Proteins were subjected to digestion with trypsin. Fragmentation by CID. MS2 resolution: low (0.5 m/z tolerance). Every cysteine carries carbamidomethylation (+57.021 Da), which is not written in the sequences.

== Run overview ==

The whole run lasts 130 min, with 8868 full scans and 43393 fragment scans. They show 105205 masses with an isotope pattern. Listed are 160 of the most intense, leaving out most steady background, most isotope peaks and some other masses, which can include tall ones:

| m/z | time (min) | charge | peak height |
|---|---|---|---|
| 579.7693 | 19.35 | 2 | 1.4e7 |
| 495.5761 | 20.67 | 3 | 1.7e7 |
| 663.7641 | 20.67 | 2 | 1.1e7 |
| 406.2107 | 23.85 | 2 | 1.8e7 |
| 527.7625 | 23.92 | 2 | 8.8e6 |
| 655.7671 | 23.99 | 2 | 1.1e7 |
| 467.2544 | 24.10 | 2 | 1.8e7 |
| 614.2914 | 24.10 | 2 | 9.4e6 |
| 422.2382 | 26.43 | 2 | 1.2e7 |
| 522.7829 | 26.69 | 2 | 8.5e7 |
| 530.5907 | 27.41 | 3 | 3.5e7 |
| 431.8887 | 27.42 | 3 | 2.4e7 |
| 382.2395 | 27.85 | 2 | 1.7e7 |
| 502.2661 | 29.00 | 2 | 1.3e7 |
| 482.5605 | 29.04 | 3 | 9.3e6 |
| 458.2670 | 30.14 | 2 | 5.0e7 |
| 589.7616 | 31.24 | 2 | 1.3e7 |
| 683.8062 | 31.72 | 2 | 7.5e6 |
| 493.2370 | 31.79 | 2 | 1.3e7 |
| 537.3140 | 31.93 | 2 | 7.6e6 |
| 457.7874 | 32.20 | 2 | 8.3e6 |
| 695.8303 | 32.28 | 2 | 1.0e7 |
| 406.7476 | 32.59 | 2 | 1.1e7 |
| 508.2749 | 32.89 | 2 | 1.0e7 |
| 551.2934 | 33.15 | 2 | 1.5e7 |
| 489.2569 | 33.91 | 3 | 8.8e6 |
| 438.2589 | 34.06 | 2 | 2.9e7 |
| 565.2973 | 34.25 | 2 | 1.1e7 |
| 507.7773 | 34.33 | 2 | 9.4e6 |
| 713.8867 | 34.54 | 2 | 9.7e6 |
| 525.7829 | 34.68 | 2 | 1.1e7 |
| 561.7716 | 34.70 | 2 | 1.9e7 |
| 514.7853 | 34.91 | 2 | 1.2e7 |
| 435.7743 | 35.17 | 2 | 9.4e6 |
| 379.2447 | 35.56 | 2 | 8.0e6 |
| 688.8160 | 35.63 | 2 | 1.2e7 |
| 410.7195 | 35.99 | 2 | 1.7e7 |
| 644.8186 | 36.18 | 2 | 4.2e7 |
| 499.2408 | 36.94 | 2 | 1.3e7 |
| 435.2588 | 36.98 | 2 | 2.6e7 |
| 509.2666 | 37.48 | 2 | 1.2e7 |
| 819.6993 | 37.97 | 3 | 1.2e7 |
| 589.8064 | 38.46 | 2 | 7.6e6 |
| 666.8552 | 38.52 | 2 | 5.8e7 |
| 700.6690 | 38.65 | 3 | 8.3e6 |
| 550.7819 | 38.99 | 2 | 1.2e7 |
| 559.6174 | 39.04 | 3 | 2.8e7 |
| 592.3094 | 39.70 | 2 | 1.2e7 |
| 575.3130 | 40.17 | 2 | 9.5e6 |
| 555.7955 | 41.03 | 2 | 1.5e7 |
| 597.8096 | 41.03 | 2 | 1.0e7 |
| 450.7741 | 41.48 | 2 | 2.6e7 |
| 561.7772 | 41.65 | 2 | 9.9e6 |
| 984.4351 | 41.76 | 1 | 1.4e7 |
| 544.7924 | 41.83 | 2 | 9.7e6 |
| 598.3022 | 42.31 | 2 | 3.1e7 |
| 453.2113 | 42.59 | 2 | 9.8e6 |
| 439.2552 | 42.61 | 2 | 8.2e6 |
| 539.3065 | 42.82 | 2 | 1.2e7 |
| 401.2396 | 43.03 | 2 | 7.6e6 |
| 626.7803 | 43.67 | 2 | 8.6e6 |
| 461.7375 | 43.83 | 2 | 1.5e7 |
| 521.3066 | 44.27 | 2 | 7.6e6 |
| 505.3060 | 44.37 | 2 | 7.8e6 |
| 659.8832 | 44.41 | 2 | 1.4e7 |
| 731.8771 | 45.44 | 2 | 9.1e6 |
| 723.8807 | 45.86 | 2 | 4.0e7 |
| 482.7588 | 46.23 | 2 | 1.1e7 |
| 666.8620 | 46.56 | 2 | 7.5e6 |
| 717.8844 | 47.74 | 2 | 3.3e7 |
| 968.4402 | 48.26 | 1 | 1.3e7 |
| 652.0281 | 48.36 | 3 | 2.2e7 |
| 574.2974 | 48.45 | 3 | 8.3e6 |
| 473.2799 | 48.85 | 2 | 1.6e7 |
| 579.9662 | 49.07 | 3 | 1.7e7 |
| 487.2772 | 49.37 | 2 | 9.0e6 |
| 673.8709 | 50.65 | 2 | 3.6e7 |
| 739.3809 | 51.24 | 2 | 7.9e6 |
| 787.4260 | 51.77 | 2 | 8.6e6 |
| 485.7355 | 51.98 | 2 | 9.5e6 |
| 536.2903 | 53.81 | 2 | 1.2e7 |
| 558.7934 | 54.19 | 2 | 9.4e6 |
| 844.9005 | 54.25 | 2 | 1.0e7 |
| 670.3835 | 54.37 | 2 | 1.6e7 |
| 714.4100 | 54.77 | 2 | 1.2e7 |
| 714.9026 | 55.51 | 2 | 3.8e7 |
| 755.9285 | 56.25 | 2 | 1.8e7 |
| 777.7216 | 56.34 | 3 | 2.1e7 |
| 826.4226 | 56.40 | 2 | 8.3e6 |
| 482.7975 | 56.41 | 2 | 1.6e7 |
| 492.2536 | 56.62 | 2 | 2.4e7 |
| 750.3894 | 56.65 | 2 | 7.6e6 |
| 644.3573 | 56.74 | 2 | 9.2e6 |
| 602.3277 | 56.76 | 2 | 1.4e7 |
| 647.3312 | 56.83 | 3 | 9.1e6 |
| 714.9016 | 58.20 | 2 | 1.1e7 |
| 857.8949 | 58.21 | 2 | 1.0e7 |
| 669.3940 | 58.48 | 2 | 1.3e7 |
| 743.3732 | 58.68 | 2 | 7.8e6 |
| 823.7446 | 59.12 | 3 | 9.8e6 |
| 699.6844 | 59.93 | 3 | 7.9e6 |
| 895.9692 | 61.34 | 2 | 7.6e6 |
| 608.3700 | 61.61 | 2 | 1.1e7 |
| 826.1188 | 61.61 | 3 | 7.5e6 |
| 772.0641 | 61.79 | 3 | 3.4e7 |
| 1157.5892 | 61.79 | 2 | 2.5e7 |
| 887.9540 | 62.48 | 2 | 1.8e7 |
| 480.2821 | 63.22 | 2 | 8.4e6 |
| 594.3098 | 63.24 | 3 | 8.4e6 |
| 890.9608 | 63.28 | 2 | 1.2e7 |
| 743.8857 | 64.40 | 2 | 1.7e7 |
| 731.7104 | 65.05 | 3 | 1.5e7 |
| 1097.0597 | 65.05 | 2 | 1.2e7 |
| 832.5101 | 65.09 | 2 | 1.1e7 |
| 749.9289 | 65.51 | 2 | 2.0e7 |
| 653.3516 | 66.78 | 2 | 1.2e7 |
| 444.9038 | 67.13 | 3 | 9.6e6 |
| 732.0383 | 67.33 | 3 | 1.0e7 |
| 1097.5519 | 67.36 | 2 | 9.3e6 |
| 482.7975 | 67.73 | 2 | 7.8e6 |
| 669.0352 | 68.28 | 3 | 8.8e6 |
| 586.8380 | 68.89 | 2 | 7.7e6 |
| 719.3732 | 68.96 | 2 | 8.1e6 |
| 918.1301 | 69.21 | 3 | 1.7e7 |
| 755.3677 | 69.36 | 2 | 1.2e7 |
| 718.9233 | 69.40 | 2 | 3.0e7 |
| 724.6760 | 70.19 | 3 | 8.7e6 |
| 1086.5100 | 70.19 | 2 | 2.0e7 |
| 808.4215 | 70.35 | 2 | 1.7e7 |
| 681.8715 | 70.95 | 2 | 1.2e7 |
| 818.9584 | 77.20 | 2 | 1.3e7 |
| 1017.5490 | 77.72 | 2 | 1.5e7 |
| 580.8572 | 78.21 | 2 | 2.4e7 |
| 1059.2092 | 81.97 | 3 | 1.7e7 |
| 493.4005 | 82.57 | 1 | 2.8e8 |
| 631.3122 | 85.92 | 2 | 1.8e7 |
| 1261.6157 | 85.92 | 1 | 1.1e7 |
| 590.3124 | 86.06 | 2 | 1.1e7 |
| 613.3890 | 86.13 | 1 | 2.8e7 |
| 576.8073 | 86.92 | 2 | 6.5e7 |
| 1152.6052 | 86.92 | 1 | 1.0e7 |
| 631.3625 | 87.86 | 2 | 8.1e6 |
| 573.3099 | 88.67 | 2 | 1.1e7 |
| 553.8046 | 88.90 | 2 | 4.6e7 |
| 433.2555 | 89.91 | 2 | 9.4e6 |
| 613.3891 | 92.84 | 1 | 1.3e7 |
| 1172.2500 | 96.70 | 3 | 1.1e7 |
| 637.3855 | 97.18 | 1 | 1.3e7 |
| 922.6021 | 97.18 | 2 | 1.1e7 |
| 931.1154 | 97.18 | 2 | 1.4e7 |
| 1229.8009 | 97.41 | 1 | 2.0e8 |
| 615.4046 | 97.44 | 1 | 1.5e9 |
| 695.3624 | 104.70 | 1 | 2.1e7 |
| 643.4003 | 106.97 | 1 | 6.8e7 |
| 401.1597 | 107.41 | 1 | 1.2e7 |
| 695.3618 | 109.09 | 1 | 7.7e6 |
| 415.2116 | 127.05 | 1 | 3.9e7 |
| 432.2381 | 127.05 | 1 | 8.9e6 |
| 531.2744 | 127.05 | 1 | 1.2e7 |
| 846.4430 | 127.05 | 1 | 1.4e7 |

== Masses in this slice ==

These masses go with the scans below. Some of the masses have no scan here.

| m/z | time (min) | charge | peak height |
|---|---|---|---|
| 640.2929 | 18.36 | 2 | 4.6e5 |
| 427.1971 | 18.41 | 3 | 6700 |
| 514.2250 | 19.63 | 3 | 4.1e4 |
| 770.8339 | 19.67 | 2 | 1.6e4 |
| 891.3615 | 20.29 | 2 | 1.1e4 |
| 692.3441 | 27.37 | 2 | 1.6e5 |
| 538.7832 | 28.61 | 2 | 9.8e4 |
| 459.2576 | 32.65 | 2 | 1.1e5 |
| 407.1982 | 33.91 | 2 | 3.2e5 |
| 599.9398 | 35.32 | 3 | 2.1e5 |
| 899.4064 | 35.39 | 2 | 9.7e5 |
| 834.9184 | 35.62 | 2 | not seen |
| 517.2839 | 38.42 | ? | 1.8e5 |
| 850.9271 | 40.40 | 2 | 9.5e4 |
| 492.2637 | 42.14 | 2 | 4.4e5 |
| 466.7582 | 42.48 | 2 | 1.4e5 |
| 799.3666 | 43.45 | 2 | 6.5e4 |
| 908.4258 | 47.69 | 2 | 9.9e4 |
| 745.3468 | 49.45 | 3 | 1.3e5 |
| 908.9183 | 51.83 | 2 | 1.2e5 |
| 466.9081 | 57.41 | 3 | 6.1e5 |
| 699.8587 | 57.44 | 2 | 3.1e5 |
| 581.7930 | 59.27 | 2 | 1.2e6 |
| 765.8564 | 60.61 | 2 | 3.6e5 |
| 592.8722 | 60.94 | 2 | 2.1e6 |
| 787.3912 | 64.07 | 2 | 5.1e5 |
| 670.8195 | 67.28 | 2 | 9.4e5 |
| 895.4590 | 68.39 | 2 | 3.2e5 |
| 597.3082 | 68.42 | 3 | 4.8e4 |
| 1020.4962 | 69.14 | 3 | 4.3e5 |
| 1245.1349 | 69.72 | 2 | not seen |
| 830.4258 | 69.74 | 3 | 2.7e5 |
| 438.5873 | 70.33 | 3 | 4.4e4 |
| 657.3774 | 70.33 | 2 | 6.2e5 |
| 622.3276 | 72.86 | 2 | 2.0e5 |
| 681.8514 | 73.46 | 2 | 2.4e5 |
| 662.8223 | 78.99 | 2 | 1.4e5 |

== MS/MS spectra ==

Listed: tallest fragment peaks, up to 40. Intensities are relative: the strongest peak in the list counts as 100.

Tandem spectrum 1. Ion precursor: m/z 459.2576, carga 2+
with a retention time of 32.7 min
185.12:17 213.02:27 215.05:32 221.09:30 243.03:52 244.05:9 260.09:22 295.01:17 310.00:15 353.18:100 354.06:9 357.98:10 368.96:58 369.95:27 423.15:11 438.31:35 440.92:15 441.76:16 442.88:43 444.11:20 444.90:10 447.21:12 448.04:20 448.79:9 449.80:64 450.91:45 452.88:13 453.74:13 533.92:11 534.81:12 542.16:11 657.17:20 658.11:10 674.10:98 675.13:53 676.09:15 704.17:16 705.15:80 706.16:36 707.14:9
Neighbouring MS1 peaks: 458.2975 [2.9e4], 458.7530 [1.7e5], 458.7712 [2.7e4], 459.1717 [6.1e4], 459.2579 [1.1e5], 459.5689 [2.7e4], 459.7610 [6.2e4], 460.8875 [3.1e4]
Rank 1: none found

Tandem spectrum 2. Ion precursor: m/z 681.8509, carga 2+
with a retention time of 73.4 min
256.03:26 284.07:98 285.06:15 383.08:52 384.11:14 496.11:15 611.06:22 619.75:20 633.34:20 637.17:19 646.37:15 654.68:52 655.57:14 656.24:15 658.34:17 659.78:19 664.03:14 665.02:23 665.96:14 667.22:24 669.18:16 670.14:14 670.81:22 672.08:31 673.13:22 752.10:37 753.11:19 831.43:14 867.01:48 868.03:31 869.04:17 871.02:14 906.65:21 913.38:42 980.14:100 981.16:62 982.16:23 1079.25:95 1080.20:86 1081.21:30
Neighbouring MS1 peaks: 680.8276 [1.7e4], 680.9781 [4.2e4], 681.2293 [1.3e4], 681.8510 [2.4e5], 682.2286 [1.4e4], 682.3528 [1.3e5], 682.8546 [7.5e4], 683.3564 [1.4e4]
Rank 1: PWVIDDLETFK
Reliability: near certain
Competing matches: none close
Peak annotations:
- 637.17: y5
- 752.10: y6
- 867.01: y7
- 980.14: y8
- 1079.25: y9
- 633.34: y10++
- 284.07: b2
- 383.08: b3
- 496.11: b4
- 611.06: b5
- 256.03: a2
- 384.11: b3 M+1
- 753.11: y6 M+1
- 868.03: y7 M+1
- 981.16: y8 M+1

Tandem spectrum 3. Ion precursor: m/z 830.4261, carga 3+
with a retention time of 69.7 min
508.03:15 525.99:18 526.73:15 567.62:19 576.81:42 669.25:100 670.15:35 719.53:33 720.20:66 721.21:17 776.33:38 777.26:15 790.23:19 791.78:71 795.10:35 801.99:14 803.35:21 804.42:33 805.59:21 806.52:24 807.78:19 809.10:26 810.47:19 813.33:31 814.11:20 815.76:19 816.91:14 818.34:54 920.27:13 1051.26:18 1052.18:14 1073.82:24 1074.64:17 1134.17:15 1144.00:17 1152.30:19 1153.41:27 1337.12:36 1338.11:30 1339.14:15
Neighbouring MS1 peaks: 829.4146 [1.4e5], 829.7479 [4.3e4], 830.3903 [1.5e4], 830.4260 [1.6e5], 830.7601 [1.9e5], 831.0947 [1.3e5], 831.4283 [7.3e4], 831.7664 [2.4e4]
Rank 1: IASAPSNVVVLTPDNFQEVVM[+15.9949]DK
Reliability: very likely
Competing matches: none close
Peak annotations:
- 508.03: y4
- 669.25: y11++
- 720.20: y12++
- 776.33: y13++
- 1153.41: y21++
- 526.73: b11++
- 576.81: b12++
- 813.33: b16++
- 804.42: b16-H2O++

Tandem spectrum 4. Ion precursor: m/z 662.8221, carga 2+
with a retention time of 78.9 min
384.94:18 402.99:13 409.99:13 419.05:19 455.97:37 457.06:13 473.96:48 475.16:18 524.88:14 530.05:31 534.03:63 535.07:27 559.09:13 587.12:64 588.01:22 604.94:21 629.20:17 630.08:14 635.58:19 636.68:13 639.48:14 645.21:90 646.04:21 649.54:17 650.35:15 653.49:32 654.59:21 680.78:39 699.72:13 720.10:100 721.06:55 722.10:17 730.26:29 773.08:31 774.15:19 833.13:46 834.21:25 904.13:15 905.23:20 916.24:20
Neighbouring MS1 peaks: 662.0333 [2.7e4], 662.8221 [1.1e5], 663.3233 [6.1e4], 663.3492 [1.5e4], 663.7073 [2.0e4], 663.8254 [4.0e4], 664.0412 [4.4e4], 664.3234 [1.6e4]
Rank 1: EFGSALWDMIR
Reliability: near certain
Competing matches: none close
Peak annotations:
- 419.05: y3
- 534.03: y4
- 720.10: y5
- 833.13: y6
- 904.13: y7
- 604.94: b6
- 402.99: b4-H2O
- 473.96: b5-H2O
- 587.12: b6-H2O
- 653.49: precursor-H2O++
- 535.07: y4 M+1
- 588.01: b6-H2O M+1
- 721.06: y5 M+1
- 834.21: y6 M+1

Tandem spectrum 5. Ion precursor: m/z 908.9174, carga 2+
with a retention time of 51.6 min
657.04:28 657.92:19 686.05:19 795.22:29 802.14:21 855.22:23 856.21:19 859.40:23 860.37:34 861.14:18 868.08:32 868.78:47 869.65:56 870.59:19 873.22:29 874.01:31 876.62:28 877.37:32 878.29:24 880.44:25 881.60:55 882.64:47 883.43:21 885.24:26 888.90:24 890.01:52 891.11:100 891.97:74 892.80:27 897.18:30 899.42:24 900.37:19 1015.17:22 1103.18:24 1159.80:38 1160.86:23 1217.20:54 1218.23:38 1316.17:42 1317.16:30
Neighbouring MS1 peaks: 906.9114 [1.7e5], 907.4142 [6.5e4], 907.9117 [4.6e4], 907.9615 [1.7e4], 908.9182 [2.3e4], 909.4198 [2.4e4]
Rank 1: none found

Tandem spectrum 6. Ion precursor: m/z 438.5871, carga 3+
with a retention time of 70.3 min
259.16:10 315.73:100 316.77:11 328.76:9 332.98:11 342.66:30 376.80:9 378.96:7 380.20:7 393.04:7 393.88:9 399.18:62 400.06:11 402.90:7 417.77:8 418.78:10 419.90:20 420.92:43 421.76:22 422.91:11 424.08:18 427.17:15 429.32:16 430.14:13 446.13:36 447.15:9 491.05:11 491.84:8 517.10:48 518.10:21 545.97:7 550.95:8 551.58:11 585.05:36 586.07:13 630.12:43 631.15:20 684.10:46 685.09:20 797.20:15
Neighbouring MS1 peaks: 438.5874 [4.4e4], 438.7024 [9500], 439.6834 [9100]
Rank 1: IVADEGVLALWK
Reliability: near certain
Competing matches: none close
Peak annotations:
- 332.98: y2
- 446.13: y3
- 517.10: y4
- 259.16: y4++
- 630.12: y5
- 315.73: y5++
- 393.88: y7++
- 551.58: y10++
- 585.05: b6
- 684.10: b7
- 342.66: b7++
- 797.20: b8
- 399.18: b8++
- 491.05: b10++
- 447.15: y3 M+1
- 518.10: y4 M+1
- 586.07: b6 M+1
- 631.15: y5 M+1
- 685.09: b7 M+1

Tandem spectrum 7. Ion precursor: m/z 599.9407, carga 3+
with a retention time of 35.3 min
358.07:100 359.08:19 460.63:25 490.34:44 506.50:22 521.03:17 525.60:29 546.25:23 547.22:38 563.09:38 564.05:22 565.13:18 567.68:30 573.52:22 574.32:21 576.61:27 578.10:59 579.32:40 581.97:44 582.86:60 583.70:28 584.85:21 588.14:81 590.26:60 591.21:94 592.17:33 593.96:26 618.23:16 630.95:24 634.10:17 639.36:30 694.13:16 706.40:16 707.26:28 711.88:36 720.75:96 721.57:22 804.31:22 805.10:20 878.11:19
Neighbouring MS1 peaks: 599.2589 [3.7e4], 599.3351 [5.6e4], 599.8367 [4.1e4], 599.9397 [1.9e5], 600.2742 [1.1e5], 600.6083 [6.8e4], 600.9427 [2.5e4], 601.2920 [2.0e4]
Rank 1: TAENFANATGDQGYPGGK
Reliability: near certain
Competing matches: none close
Peak annotations:
- 358.07: y4
- 521.03: y5
- 578.10: y6
- 706.40: y7
- 878.11: y9
- 490.34: y10++
- 525.60: y11++
- 582.86: y12++
- 618.23: y13++
- 563.09: b5
- 634.10: b6
- 460.63: b9++
- 547.22: b11++
- 639.36: b13++
- 720.75: b14++
- 711.88: b14-H2O++
- 804.31: y8-NH3 or y16-H2O++
- 593.96: precursor-H2O+++
- 359.08: y4 M+1

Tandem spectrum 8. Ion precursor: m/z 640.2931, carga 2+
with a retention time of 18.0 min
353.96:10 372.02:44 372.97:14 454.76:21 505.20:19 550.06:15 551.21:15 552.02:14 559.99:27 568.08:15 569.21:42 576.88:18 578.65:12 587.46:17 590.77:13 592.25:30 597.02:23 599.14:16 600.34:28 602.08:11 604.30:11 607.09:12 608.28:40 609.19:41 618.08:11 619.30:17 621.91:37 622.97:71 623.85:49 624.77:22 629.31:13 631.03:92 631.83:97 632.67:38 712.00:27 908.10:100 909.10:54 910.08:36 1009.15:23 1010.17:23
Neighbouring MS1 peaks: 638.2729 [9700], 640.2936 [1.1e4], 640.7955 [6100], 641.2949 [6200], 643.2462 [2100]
Rank 1: AAQTPVDQM[+15.9949]M[+15.9949]R
Reliability: near certain
Competing matches: none close
Peak annotations:
- 597.02: y4
- 712.00: y5
- 908.10: y7
- 454.76: y7++
- 1009.15: y8
- 505.20: y8++
- 569.21: y9++
- 372.02: b4
- 568.08: b6
- 353.96: b4-H2O
- 550.06: b6-H2O
- 631.03: precursor-H2O++
- 372.97: b4 M+1
- 909.10: y7 M+1

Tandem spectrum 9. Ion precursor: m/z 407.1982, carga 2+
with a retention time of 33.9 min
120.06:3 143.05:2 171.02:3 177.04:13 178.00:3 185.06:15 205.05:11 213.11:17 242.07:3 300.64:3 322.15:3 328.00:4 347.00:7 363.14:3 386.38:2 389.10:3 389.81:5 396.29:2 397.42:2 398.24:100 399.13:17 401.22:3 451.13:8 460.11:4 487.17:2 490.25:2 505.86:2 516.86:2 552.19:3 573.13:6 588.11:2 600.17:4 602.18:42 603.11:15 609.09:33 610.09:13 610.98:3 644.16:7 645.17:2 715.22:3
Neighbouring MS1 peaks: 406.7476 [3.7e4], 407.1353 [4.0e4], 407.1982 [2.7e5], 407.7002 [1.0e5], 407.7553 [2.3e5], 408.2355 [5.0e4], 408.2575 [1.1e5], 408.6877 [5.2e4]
Rank 1: GFGTEFR
Reliability: toss-up
Competing matches: none close
Peak annotations:
- 322.15: y2
- 451.13: y3
- 552.19: y4
- 609.09: y5
- 205.05: b2
- 363.14: b4
- 177.04: a2
- 398.24: precursor-H2O++
- 120.06: imm. F
- 610.09: y5 M+1

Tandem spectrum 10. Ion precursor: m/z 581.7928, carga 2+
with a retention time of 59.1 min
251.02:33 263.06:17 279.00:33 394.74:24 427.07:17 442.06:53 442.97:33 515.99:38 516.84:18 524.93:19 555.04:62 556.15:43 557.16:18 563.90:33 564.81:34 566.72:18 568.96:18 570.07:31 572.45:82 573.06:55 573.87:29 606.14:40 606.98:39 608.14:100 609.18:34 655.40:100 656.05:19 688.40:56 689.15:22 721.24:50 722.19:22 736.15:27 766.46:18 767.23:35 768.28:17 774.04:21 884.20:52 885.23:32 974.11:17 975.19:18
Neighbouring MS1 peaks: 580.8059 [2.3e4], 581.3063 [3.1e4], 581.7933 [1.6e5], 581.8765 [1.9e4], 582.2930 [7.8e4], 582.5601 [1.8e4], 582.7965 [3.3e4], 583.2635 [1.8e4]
Rank 1: GANLAEM[+15.9949]ASIGL
Reliability: long shot
Competing matches: none close
Peak annotations:
- 736.15: y7
- 427.07: b5
- 774.04: b8
- 974.11: b10
- 572.45: precursor-H2O++

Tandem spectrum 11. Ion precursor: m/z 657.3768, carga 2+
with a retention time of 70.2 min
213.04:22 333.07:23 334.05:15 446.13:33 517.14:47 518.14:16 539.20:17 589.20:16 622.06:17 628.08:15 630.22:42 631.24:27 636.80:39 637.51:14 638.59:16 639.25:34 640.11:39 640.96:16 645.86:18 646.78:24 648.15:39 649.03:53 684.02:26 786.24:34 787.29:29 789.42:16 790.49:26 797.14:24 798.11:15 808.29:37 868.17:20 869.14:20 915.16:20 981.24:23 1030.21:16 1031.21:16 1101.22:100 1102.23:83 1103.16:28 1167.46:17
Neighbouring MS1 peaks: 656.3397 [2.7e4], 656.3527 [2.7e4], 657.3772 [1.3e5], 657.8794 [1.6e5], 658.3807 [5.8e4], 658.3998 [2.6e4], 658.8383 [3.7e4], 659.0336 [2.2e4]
Same neutral mass as scan 6, at another charge and at about the same time. The peaks in common include scan 6's b7, b8, y2, y3, y4 and y5.
Rank 1: IVADEGVLALWK
Reliability: near certain
Competing matches: none close
Peak annotations:
- 333.07: y2
- 446.13: y3
- 517.14: y4
- 630.22: y5
- 786.24: y7
- 915.16: y8
- 1030.21: y9
- 1101.22: y10
- 213.04: b2
- 684.02: b7
- 797.14: b8
- 868.17: b9
- 981.24: b10
- 1167.46: b11
- 648.15: precursor-H2O++
- 649.03: precursor-NH3++
- 518.14: y4 M+1
- 798.11: b8 M+1
- 1102.23: y10 M+1

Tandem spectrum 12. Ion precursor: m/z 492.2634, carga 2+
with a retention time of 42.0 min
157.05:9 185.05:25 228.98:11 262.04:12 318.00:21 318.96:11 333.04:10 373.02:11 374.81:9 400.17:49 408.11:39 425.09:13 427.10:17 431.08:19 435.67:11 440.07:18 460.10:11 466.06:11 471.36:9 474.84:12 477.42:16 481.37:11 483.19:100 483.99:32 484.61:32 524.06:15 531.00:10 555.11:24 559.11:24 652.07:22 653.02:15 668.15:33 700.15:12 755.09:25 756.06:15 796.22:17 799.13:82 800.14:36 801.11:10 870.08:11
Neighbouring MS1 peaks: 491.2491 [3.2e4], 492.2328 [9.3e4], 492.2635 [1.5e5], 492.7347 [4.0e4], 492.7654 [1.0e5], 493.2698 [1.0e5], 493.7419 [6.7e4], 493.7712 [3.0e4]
Rank 1: LAFQVYDK
Reliability: near certain
Competing matches: none close
Peak annotations:
- 262.04: y2
- 425.09: y3
- 524.06: y4
- 652.07: y5
- 799.13: y6
- 400.17: y6++
- 870.08: y7
- 435.67: y7++
- 185.05: b2
- 460.10: b4
- 559.11: b5
- 157.05: a2
- 483.19: precursor-H2O++
- 800.14: y6 M+1

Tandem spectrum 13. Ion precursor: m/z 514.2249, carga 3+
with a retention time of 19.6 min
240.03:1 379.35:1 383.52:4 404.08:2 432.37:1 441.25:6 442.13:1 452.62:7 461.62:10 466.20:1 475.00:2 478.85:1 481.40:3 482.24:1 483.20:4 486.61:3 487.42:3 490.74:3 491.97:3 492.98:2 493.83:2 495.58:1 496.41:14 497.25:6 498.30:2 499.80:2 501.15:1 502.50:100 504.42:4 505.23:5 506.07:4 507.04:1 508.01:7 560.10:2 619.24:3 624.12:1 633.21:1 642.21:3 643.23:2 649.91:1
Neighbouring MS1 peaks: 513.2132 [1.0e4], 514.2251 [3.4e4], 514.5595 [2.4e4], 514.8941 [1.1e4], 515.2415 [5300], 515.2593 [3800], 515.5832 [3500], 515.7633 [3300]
Rank 1: EKESWDM[+15.9949]NTQEK
Reliability: near certain
Competing matches: none close
Peak annotations:
- 505.23: y4
- 619.24: y5
- 441.25: y7++
- 461.62: b7++

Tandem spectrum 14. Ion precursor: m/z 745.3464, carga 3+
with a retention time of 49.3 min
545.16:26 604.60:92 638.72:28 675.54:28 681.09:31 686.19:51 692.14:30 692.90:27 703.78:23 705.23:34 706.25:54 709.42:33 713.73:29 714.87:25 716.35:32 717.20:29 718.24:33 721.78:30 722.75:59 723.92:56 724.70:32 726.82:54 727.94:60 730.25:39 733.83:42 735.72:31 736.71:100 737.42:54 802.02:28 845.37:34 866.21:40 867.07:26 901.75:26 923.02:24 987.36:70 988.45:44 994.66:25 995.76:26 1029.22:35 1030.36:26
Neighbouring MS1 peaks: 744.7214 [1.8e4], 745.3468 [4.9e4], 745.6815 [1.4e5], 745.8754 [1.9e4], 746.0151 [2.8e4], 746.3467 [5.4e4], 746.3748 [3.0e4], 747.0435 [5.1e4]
Rank 1: IM[+15.9949]EIDEHIGCAM[+15.9949]SGLIADAR
Reliability: very likely
Competing matches: none close
Peak annotations:
- 545.16: y5
- 923.02: y17++
- 987.36: y18++
- 845.37: b15++
- 901.75: b16++

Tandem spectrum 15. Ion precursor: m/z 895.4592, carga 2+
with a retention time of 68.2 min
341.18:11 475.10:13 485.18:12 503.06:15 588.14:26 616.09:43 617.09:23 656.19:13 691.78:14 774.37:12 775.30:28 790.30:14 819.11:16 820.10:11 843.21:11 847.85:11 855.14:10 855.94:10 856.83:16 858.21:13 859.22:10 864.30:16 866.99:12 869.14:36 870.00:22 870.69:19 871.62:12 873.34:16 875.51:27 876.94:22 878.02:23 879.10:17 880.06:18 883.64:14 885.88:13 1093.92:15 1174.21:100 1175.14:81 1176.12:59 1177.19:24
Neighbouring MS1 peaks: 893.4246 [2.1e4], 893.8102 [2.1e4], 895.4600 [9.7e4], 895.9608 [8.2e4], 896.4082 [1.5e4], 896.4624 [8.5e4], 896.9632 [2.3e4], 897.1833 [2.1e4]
Rank 1: LELFLPEEYPM[+15.9949]APPK
Reliability: very likely
Competing matches: none close
Peak annotations:
- 341.18: y3
- 656.19: y6
- 819.11: y7
- 1174.21: y10
- 774.37: y13++
- 503.06: b4
- 616.09: b5
- 485.18: b4-H2O
- 475.10: a4
- 588.14: a5
- 617.09: b5 M+1
- 820.10: y7 M+1
- 1175.14: y10 M+1

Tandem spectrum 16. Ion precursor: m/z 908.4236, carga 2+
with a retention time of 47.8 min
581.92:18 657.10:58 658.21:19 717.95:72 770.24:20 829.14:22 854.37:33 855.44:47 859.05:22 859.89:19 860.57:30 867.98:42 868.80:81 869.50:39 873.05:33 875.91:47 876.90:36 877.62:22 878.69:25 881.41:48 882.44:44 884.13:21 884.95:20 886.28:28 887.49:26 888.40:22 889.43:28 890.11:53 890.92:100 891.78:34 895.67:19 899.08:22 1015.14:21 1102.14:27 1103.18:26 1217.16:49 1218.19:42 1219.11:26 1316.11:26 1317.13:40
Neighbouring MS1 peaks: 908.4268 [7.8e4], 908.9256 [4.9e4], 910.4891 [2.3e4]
Rank 1: GNGGTIVDSGSTLTFM[+15.9949]DK
Reliability: very likely
Competing matches: none close
Peak annotations:
- 657.10: y5
- 770.24: y6
- 1015.14: y9
- 1102.14: y10
- 1217.16: y11
- 1316.11: y12
- 581.92: b7-NH3
- 899.08: precursor-H2O++
- 658.21: y5 M+1
- 1218.19: y11 M+1

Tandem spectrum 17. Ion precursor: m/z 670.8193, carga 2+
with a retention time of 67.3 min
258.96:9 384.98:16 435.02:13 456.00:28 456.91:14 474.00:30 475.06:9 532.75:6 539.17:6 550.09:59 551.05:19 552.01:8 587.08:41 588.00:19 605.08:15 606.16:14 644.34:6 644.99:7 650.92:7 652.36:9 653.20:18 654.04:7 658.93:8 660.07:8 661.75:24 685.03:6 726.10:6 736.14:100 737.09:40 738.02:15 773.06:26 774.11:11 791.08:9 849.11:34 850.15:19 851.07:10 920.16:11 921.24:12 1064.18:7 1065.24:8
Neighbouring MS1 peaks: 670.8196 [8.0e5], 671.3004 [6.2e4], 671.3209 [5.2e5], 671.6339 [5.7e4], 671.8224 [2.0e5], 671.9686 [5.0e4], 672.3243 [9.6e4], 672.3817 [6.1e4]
Against scan 4, the neutral mass is about 15.99 Da heavier. Recurring here: scan 4's b6. Shifted by that mass: scan 4's y3 to 435.02, y4 to 550.09, y5 to 736.14, y6 to 849.11, y7 to 920.16.
Rank 1: EFGSALWDM[+15.9949]IR
Reliability: near certain
Competing matches: none close
Peak annotations:
- 435.02: y3
- 550.09: y4
- 736.14: y5
- 849.11: y6
- 920.16: y7
- 532.75: y9++
- 605.08: b6
- 791.08: b7
- 258.96: b2-H2O
- 474.00: b5-H2O
- 587.08: b6-H2O
- 661.75: precursor-H2O++
- 475.06: b5-H2O M+1
- 551.05: y4 M+1
- 588.00: b6-H2O M+1
- 737.09: y5 M+1
- 850.15: y6 M+1

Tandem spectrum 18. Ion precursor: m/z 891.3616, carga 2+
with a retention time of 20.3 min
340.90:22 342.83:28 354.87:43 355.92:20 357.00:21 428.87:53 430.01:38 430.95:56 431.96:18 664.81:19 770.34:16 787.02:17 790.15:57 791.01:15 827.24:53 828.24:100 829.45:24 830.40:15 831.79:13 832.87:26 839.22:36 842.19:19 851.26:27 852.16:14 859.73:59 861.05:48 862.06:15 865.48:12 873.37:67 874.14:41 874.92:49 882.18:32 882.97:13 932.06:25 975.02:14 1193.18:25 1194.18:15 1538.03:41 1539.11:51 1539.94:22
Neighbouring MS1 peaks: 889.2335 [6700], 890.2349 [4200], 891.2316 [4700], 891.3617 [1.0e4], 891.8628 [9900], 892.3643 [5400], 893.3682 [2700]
Rank 1: ENSEENM[+15.9949]AASDSAADPK
Reliability: near certain
Competing matches: none close
Peak annotations:
- 790.15: y8
- 861.05: y9
- 430.95: y9++
- 932.06: y10
- 1193.18: y12
- 827.24: y16++
- 340.90: y3-H2O
- 832.87: b7-NH3
- 975.02: b9-NH3
- 882.18: precursor-H2O++
- 791.01: y8 M+1
- 862.06: y9 M+1

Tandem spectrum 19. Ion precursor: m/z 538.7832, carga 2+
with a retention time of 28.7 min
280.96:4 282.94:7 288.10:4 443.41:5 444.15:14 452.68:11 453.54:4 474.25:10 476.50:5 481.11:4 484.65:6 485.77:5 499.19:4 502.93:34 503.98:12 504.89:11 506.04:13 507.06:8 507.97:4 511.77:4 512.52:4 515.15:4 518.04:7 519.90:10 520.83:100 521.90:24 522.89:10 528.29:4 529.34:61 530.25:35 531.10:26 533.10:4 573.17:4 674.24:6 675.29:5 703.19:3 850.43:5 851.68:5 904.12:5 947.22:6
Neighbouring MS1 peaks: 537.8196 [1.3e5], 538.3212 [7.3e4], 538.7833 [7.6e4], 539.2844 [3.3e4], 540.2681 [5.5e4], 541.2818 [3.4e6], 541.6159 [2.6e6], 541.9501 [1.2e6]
Rank 1: ATTETVDALR
Reliability: likely
Competing matches: none close
Peak annotations:
- 288.10: y2
- 474.25: y4
- 573.17: y5
- 674.24: y6
- 452.68: y8++
- 502.93: y9++
- 529.34: precursor-H2O++

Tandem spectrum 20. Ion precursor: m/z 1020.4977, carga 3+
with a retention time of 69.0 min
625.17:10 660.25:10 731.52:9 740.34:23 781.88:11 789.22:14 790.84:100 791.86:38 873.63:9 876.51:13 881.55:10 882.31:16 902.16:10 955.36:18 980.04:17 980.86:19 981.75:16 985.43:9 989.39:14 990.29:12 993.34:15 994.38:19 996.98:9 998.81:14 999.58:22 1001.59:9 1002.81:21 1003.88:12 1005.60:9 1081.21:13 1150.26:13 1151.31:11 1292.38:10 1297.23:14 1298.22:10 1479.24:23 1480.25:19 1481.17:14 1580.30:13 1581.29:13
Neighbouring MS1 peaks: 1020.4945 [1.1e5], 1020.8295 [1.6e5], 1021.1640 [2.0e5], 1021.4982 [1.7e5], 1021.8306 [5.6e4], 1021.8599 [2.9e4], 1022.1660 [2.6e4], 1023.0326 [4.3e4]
Rank 1: LM[+15.9949]EGEHTGPINIGNPGEFTM[+15.9949]LELAETVK
Reliability: very likely
Competing matches: none close
Peak annotations:
- 660.25: y6
- 789.22: y7
- 902.16: y8
- 1150.26: y10
- 1297.23: y11
- 1580.30: y14
- 790.84: y14++
- 876.51: y16++
- 1081.21: b10
- 1479.24: b14
- 740.34: b14++
- 881.55: b17++
- 955.36: b18++
- 1005.60: b19++
- 1292.38: b24++
- 980.86: y18-H2O++
- 1151.31: y10 M+1
- 1298.22: y11 M+1
- 1480.25: b14 M+1
- 1581.29: y14 M+1

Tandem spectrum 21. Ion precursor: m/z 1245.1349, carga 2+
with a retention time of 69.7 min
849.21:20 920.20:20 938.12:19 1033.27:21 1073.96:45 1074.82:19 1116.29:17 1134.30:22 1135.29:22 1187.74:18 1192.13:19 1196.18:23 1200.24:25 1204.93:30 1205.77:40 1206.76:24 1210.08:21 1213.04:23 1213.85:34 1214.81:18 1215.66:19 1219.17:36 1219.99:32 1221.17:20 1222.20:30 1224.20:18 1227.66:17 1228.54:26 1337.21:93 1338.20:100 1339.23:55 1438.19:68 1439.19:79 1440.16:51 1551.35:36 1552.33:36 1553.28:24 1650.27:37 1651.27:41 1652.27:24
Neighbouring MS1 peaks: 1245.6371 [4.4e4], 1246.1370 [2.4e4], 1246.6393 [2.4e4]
Rank 1: IASAPSNVVVLTPDNFQEVVM[+15.9949]DK
Reliability: toss-up
Competing matches: none close
Peak annotations:
- 1337.21: y11
- 1438.19: y12
- 1551.35: y13
- 1073.96: y19++
- 938.12: b10
- 1222.20: y10-H2O
- 920.20: b10-H2O
- 1033.27: b11-H2O
- 1134.30: b12-H2O
- 1135.29: b12-NH3
- 1552.33: y13 M+1

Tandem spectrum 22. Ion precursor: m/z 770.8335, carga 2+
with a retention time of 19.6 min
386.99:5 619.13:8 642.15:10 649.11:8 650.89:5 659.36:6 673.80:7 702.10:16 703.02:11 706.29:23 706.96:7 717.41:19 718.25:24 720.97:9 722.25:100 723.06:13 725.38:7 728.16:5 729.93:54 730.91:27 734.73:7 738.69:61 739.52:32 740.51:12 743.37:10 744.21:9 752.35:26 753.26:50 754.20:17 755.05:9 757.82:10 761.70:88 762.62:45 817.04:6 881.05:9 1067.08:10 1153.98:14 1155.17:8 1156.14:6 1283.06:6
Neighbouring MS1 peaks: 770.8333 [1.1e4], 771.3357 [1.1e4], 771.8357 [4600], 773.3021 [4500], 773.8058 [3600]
Rank 1: EKESWDM[+15.9949]NTQEK
Reliability: near certain
Competing matches: none close
Peak annotations:
- 619.13: y5
- 706.29: y11++
- 642.15: b5-H2O or y10++
- 761.70: precursor-H2O++

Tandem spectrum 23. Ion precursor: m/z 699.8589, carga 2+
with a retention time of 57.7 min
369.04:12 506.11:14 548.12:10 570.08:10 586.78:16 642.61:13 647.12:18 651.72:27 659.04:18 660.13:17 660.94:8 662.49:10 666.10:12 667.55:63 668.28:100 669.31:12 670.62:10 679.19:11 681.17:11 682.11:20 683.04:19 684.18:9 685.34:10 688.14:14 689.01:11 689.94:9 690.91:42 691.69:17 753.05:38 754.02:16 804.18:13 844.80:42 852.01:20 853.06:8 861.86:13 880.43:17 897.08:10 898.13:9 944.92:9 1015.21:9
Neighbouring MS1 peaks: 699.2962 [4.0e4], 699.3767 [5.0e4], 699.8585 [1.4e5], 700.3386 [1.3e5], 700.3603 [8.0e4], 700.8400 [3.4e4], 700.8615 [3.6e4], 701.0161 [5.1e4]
Rank 1: RPDFISIFM[+15.9949]EK
Reliability: very likely
Competing matches: none close
Peak annotations:
- 570.08: y4
- 369.04: b3
- 690.91: precursor-H2O++

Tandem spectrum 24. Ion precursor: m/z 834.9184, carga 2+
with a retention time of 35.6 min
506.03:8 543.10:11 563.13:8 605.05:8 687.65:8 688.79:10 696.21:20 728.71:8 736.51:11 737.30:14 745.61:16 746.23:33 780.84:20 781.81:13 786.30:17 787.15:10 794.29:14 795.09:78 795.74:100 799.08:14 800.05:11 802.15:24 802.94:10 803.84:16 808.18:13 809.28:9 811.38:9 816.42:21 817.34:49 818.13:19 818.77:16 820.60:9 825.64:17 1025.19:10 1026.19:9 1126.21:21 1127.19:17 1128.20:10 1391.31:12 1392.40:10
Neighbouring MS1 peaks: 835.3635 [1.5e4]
Rank 1: VENTVTPKPDNPVVC
Reliability: long shot
Competing matches: none close
Peak annotations:
- 1025.19: y9
- 1126.21: y10
- 543.10: b5
- 1391.31: b13
- 696.21: b13++
- 746.23: b14++
- 825.64: precursor-H2O++
- 1127.19: y10 M+1
- 1392.40: b13 M+1

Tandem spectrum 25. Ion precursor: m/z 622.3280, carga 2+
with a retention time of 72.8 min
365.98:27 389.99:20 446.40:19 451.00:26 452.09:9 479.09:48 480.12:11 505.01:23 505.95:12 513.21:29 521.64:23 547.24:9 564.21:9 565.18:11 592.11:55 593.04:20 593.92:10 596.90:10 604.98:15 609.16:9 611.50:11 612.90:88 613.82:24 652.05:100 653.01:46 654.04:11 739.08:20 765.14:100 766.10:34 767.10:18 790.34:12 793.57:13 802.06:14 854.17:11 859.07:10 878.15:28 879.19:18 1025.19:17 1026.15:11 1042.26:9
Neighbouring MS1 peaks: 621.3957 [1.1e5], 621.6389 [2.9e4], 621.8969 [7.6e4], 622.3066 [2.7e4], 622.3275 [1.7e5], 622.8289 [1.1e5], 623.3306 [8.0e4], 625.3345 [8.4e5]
Rank 1: FAFIIFDGSAR
Reliability: near certain
Competing matches: none close
Peak annotations:
- 389.99: y4
- 505.01: y5
- 652.05: y6
- 765.14: y7
- 878.15: y8
- 1025.19: y9
- 513.21: y9++
- 365.98: b3
- 479.09: b4
- 592.11: b5
- 739.08: b6
- 854.17: b7
- 451.00: a4
- 612.90: precursor-H2O++
- 480.12: b4 M+1
- 593.04: b5 M+1
- 653.01: y6 M+1
- 766.10: y7 M+1
- 879.19: y8 M+1
- 1026.15: y9 M+1

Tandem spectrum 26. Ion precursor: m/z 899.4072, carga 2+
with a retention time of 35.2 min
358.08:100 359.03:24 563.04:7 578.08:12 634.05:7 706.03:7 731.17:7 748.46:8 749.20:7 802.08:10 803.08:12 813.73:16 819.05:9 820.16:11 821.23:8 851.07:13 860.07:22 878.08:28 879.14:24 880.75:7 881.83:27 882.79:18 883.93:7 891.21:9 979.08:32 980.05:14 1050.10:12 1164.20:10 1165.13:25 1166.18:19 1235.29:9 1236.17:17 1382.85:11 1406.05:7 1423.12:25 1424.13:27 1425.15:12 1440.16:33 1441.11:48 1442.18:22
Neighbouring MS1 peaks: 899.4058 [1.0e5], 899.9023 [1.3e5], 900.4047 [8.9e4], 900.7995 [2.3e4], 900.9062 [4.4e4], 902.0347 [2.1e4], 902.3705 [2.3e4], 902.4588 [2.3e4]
The same neutral mass as scan 7, in a different charge state and at about the same time. The peaks in common include scan 7's b5, b6, y4, y6, y7 and y9.
Rank 1: TAENFANATGDQGYPGGK
Reliability: near certain
Competing matches: none close
Peak annotations:
- 358.08: y4
- 578.08: y6
- 706.03: y7
- 878.08: y9
- 979.08: y10
- 1050.10: y11
- 1164.20: y12
- 1235.29: y13
- 749.20: y15++
- 563.04: b5
- 634.05: b6
- 819.05: b8
- 1440.16: b14
- 803.08: y8-H2O
- 860.07: y9-H2O
- 731.17: b7-NH3
- 802.08: b8-NH3
- 359.03: y4 M+1
- 980.05: y10 M+1

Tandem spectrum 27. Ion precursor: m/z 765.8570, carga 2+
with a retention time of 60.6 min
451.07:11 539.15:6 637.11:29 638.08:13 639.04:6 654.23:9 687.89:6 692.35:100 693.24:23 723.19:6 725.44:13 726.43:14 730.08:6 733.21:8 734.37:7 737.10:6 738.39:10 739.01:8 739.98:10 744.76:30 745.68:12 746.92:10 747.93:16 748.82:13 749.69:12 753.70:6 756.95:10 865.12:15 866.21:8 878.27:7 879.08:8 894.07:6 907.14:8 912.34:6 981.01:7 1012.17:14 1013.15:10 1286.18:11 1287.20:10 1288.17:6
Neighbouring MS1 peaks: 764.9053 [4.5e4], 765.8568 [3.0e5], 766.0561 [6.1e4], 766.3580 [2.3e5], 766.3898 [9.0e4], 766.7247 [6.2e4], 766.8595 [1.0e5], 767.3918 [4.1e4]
Rank 1: FPGGCFVEGEYLR
Reliability: near certain
Competing matches: none close
Peak annotations:
- 451.07: y3
- 637.11: y5
- 865.12: y7
- 1012.17: y8
- 1286.18: y11
- 692.35: y12++
- 894.07: b8
- 737.10: a7
- 638.08: y5 M+1
- 1013.15: y8 M+1
- 1287.20: y11 M+1

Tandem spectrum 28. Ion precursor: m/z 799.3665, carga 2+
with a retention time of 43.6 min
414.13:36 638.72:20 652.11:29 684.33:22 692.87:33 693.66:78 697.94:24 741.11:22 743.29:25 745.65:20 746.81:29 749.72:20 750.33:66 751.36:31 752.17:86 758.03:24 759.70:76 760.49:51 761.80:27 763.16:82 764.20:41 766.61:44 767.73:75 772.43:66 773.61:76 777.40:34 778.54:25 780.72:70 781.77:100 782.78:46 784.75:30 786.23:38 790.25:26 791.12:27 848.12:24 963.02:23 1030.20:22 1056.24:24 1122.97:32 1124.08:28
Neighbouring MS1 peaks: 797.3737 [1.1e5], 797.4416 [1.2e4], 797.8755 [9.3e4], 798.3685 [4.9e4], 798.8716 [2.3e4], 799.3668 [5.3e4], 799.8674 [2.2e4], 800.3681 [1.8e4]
Rank 1: LVYVCDPVM[+15.9949]GDEGK
Reliability: very likely
Competing matches: none close
Peak annotations:
- 652.11: y6
- 848.12: y8
- 743.29: y13++
- 750.33: b6
- 684.33: y12-H2O++
- 790.25: precursor-H2O++
- 791.12: precursor-NH3++

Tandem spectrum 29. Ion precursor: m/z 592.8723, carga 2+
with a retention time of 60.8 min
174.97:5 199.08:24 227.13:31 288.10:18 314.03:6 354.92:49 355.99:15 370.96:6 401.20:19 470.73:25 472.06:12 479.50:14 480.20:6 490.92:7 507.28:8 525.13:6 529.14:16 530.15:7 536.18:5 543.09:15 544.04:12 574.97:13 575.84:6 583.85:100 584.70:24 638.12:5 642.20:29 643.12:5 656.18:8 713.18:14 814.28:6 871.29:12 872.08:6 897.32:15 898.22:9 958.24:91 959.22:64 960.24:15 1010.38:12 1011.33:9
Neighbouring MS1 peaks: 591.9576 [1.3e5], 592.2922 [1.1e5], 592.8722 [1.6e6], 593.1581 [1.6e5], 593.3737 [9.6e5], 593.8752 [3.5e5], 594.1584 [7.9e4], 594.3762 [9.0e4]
Rank 1: LISGTALQLLR
Reliability: near certain
Competing matches: none close
Peak annotations:
- 174.97: y1
- 288.10: y2
- 401.20: y3
- 529.14: y4
- 642.20: y5
- 713.18: y6
- 814.28: y7
- 871.29: y8
- 958.24: y9
- 479.50: y9++
- 536.18: y10++
- 227.13: b2
- 314.03: b3
- 370.96: b4
- 472.06: b5
- 543.09: b6
- 656.18: b7
- 897.32: b9
- 1010.38: b10
- 470.73: y9-H2O++
- 525.13: b6-H2O
- 638.12: b7-H2O
- 199.08: a2
- 583.85: precursor-H2O++
- 530.15: y4 M+1
- 643.12: y5 M+1
- 898.22: b9 M+1
- 959.22: y9 M+1
- 1011.33: b10 M+1

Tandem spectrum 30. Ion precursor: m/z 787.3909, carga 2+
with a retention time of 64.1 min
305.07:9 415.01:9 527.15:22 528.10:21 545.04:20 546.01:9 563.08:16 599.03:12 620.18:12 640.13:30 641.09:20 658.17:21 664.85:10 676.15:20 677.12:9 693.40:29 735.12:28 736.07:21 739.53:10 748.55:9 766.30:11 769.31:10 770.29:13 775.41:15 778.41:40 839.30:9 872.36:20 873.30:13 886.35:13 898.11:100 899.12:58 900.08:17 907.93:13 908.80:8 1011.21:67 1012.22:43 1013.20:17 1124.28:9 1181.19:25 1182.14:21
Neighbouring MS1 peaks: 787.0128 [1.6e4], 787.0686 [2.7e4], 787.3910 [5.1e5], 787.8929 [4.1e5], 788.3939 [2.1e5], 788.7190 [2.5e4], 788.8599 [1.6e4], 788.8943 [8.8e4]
Rank 1: STGFGLIYDSVESAK
Reliability: near certain
Competing matches: none close
Peak annotations:
- 305.07: y3
- 620.18: y6
- 735.12: y7
- 898.11: y8
- 1011.21: y9
- 1124.28: y10
- 664.85: y12++
- 693.40: y13++
- 563.08: b6
- 676.15: b7
- 839.30: b8
- 545.04: b6-H2O
- 658.17: b7-H2O
- 778.41: precursor-H2O++
- 546.01: b6-H2O M+1
- 677.12: b7 M+1
- 899.12: y8 M+1
- 1012.22: y9 M+1

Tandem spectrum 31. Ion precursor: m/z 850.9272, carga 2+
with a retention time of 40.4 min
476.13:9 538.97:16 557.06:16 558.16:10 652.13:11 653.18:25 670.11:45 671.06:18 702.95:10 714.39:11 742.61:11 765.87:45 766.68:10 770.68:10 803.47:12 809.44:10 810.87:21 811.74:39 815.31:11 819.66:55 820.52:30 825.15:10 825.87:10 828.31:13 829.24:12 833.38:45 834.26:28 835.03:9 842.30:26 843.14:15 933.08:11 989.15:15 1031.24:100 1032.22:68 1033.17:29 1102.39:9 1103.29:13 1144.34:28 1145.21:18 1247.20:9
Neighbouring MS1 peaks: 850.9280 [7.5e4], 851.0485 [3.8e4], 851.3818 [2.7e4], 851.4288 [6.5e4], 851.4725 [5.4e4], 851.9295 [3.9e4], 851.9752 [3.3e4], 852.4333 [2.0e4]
Rank 1: ENEALLPQSSGVTAER
Reliability: toss-up
Competing matches: none close
Peak annotations:
- 476.13: y4
- 1031.24: y10
- 1144.34: y11
- 557.06: b5
- 670.11: b6
- 538.97: b5-H2O
- 652.13: b6-H2O
- 653.18: b6-NH3
- 671.06: b6 M+1
- 1032.22: y10 M+1
- 1145.21: y11 M+1

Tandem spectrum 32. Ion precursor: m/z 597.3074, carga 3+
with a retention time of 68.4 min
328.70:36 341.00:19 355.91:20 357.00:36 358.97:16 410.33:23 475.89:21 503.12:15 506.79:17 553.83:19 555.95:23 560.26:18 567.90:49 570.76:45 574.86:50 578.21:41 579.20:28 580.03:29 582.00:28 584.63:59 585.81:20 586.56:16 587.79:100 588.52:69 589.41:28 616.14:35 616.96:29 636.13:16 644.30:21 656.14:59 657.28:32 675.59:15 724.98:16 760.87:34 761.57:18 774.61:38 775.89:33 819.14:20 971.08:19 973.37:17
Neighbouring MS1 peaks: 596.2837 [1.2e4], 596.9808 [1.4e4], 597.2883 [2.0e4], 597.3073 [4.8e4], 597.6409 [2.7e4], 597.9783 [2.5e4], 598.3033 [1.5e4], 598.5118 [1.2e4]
Same neutral mass as scan 15, in a different charge state and at about the same time. The peaks in common include scan 15's b4, y3, y6, y7 and y13++.
Rank 1: LELFLPEEYPM[+15.9949]APPK
Reliability: near certain
Competing matches: none close
Peak annotations:
- 341.00: y3
- 656.14: y6
- 328.70: y6++
- 819.14: y7
- 410.33: y7++
- 587.79: y10++
- 644.30: y11++
- 774.61: y13++
- 355.91: b3
- 503.12: b4
- 567.90: b9++
- 616.14: b5 or b10++
- 657.28: y6 M+1

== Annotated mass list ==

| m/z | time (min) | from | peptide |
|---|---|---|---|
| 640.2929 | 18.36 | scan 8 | AAQTPVDQM[+15.9949]M[+15.9949]R |
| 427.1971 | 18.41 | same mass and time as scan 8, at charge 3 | AAQTPVDQM[+15.9949]M[+15.9949]R |
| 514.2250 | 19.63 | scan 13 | EKESWDM[+15.9949]NTQEK |
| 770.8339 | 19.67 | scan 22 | EKESWDM[+15.9949]NTQEK |
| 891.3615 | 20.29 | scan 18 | ENSEENM[+15.9949]AASDSAADPK |
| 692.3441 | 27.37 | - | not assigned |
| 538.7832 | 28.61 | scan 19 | ATTETVDALR (uncertain) |
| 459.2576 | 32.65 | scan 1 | not assigned |
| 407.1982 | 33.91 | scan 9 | GFGTEFR (uncertain) |
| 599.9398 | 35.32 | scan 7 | TAENFANATGDQGYPGGK |
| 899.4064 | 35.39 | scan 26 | TAENFANATGDQGYPGGK |
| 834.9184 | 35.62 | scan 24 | VENTVTPKPDNPVVC (only a guess) |
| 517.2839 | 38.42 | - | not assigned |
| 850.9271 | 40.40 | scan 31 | ENEALLPQSSGVTAER (uncertain) |
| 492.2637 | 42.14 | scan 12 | LAFQVYDK |
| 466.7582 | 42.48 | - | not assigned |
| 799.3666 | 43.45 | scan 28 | LVYVCDPVM[+15.9949]GDEGK |
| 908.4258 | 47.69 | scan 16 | GNGGTIVDSGSTLTFM[+15.9949]DK |
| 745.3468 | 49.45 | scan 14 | IM[+15.9949]EIDEHIGCAM[+15.9949]SGLIADAR |
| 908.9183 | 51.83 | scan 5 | not assigned |
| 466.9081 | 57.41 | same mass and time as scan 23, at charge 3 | RPDFISIFM[+15.9949]EK |
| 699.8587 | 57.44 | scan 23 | RPDFISIFM[+15.9949]EK |
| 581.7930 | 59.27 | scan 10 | GANLAEM[+15.9949]ASIGL (only a guess) |
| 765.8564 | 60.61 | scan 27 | FPGGCFVEGEYLR |
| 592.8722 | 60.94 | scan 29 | LISGTALQLLR |
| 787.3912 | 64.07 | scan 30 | STGFGLIYDSVESAK |
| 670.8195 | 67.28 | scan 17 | EFGSALWDM[+15.9949]IR |
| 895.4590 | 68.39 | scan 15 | LELFLPEEYPM[+15.9949]APPK |
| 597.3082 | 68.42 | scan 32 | LELFLPEEYPM[+15.9949]APPK |
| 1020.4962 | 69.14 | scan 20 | LM[+15.9949]EGEHTGPINIGNPGEFTM[+15.9949]LELAETVK |
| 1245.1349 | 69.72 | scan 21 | IASAPSNVVVLTPDNFQEVVM[+15.9949]DK (uncertain) |
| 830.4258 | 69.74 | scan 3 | IASAPSNVVVLTPDNFQEVVM[+15.9949]DK |
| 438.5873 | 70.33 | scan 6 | IVADEGVLALWK |
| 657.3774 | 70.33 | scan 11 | IVADEGVLALWK |
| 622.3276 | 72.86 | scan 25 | FAFIIFDGSAR |
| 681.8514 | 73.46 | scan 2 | PWVIDDLETFK |
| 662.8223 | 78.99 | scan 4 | EFGSALWDMIR |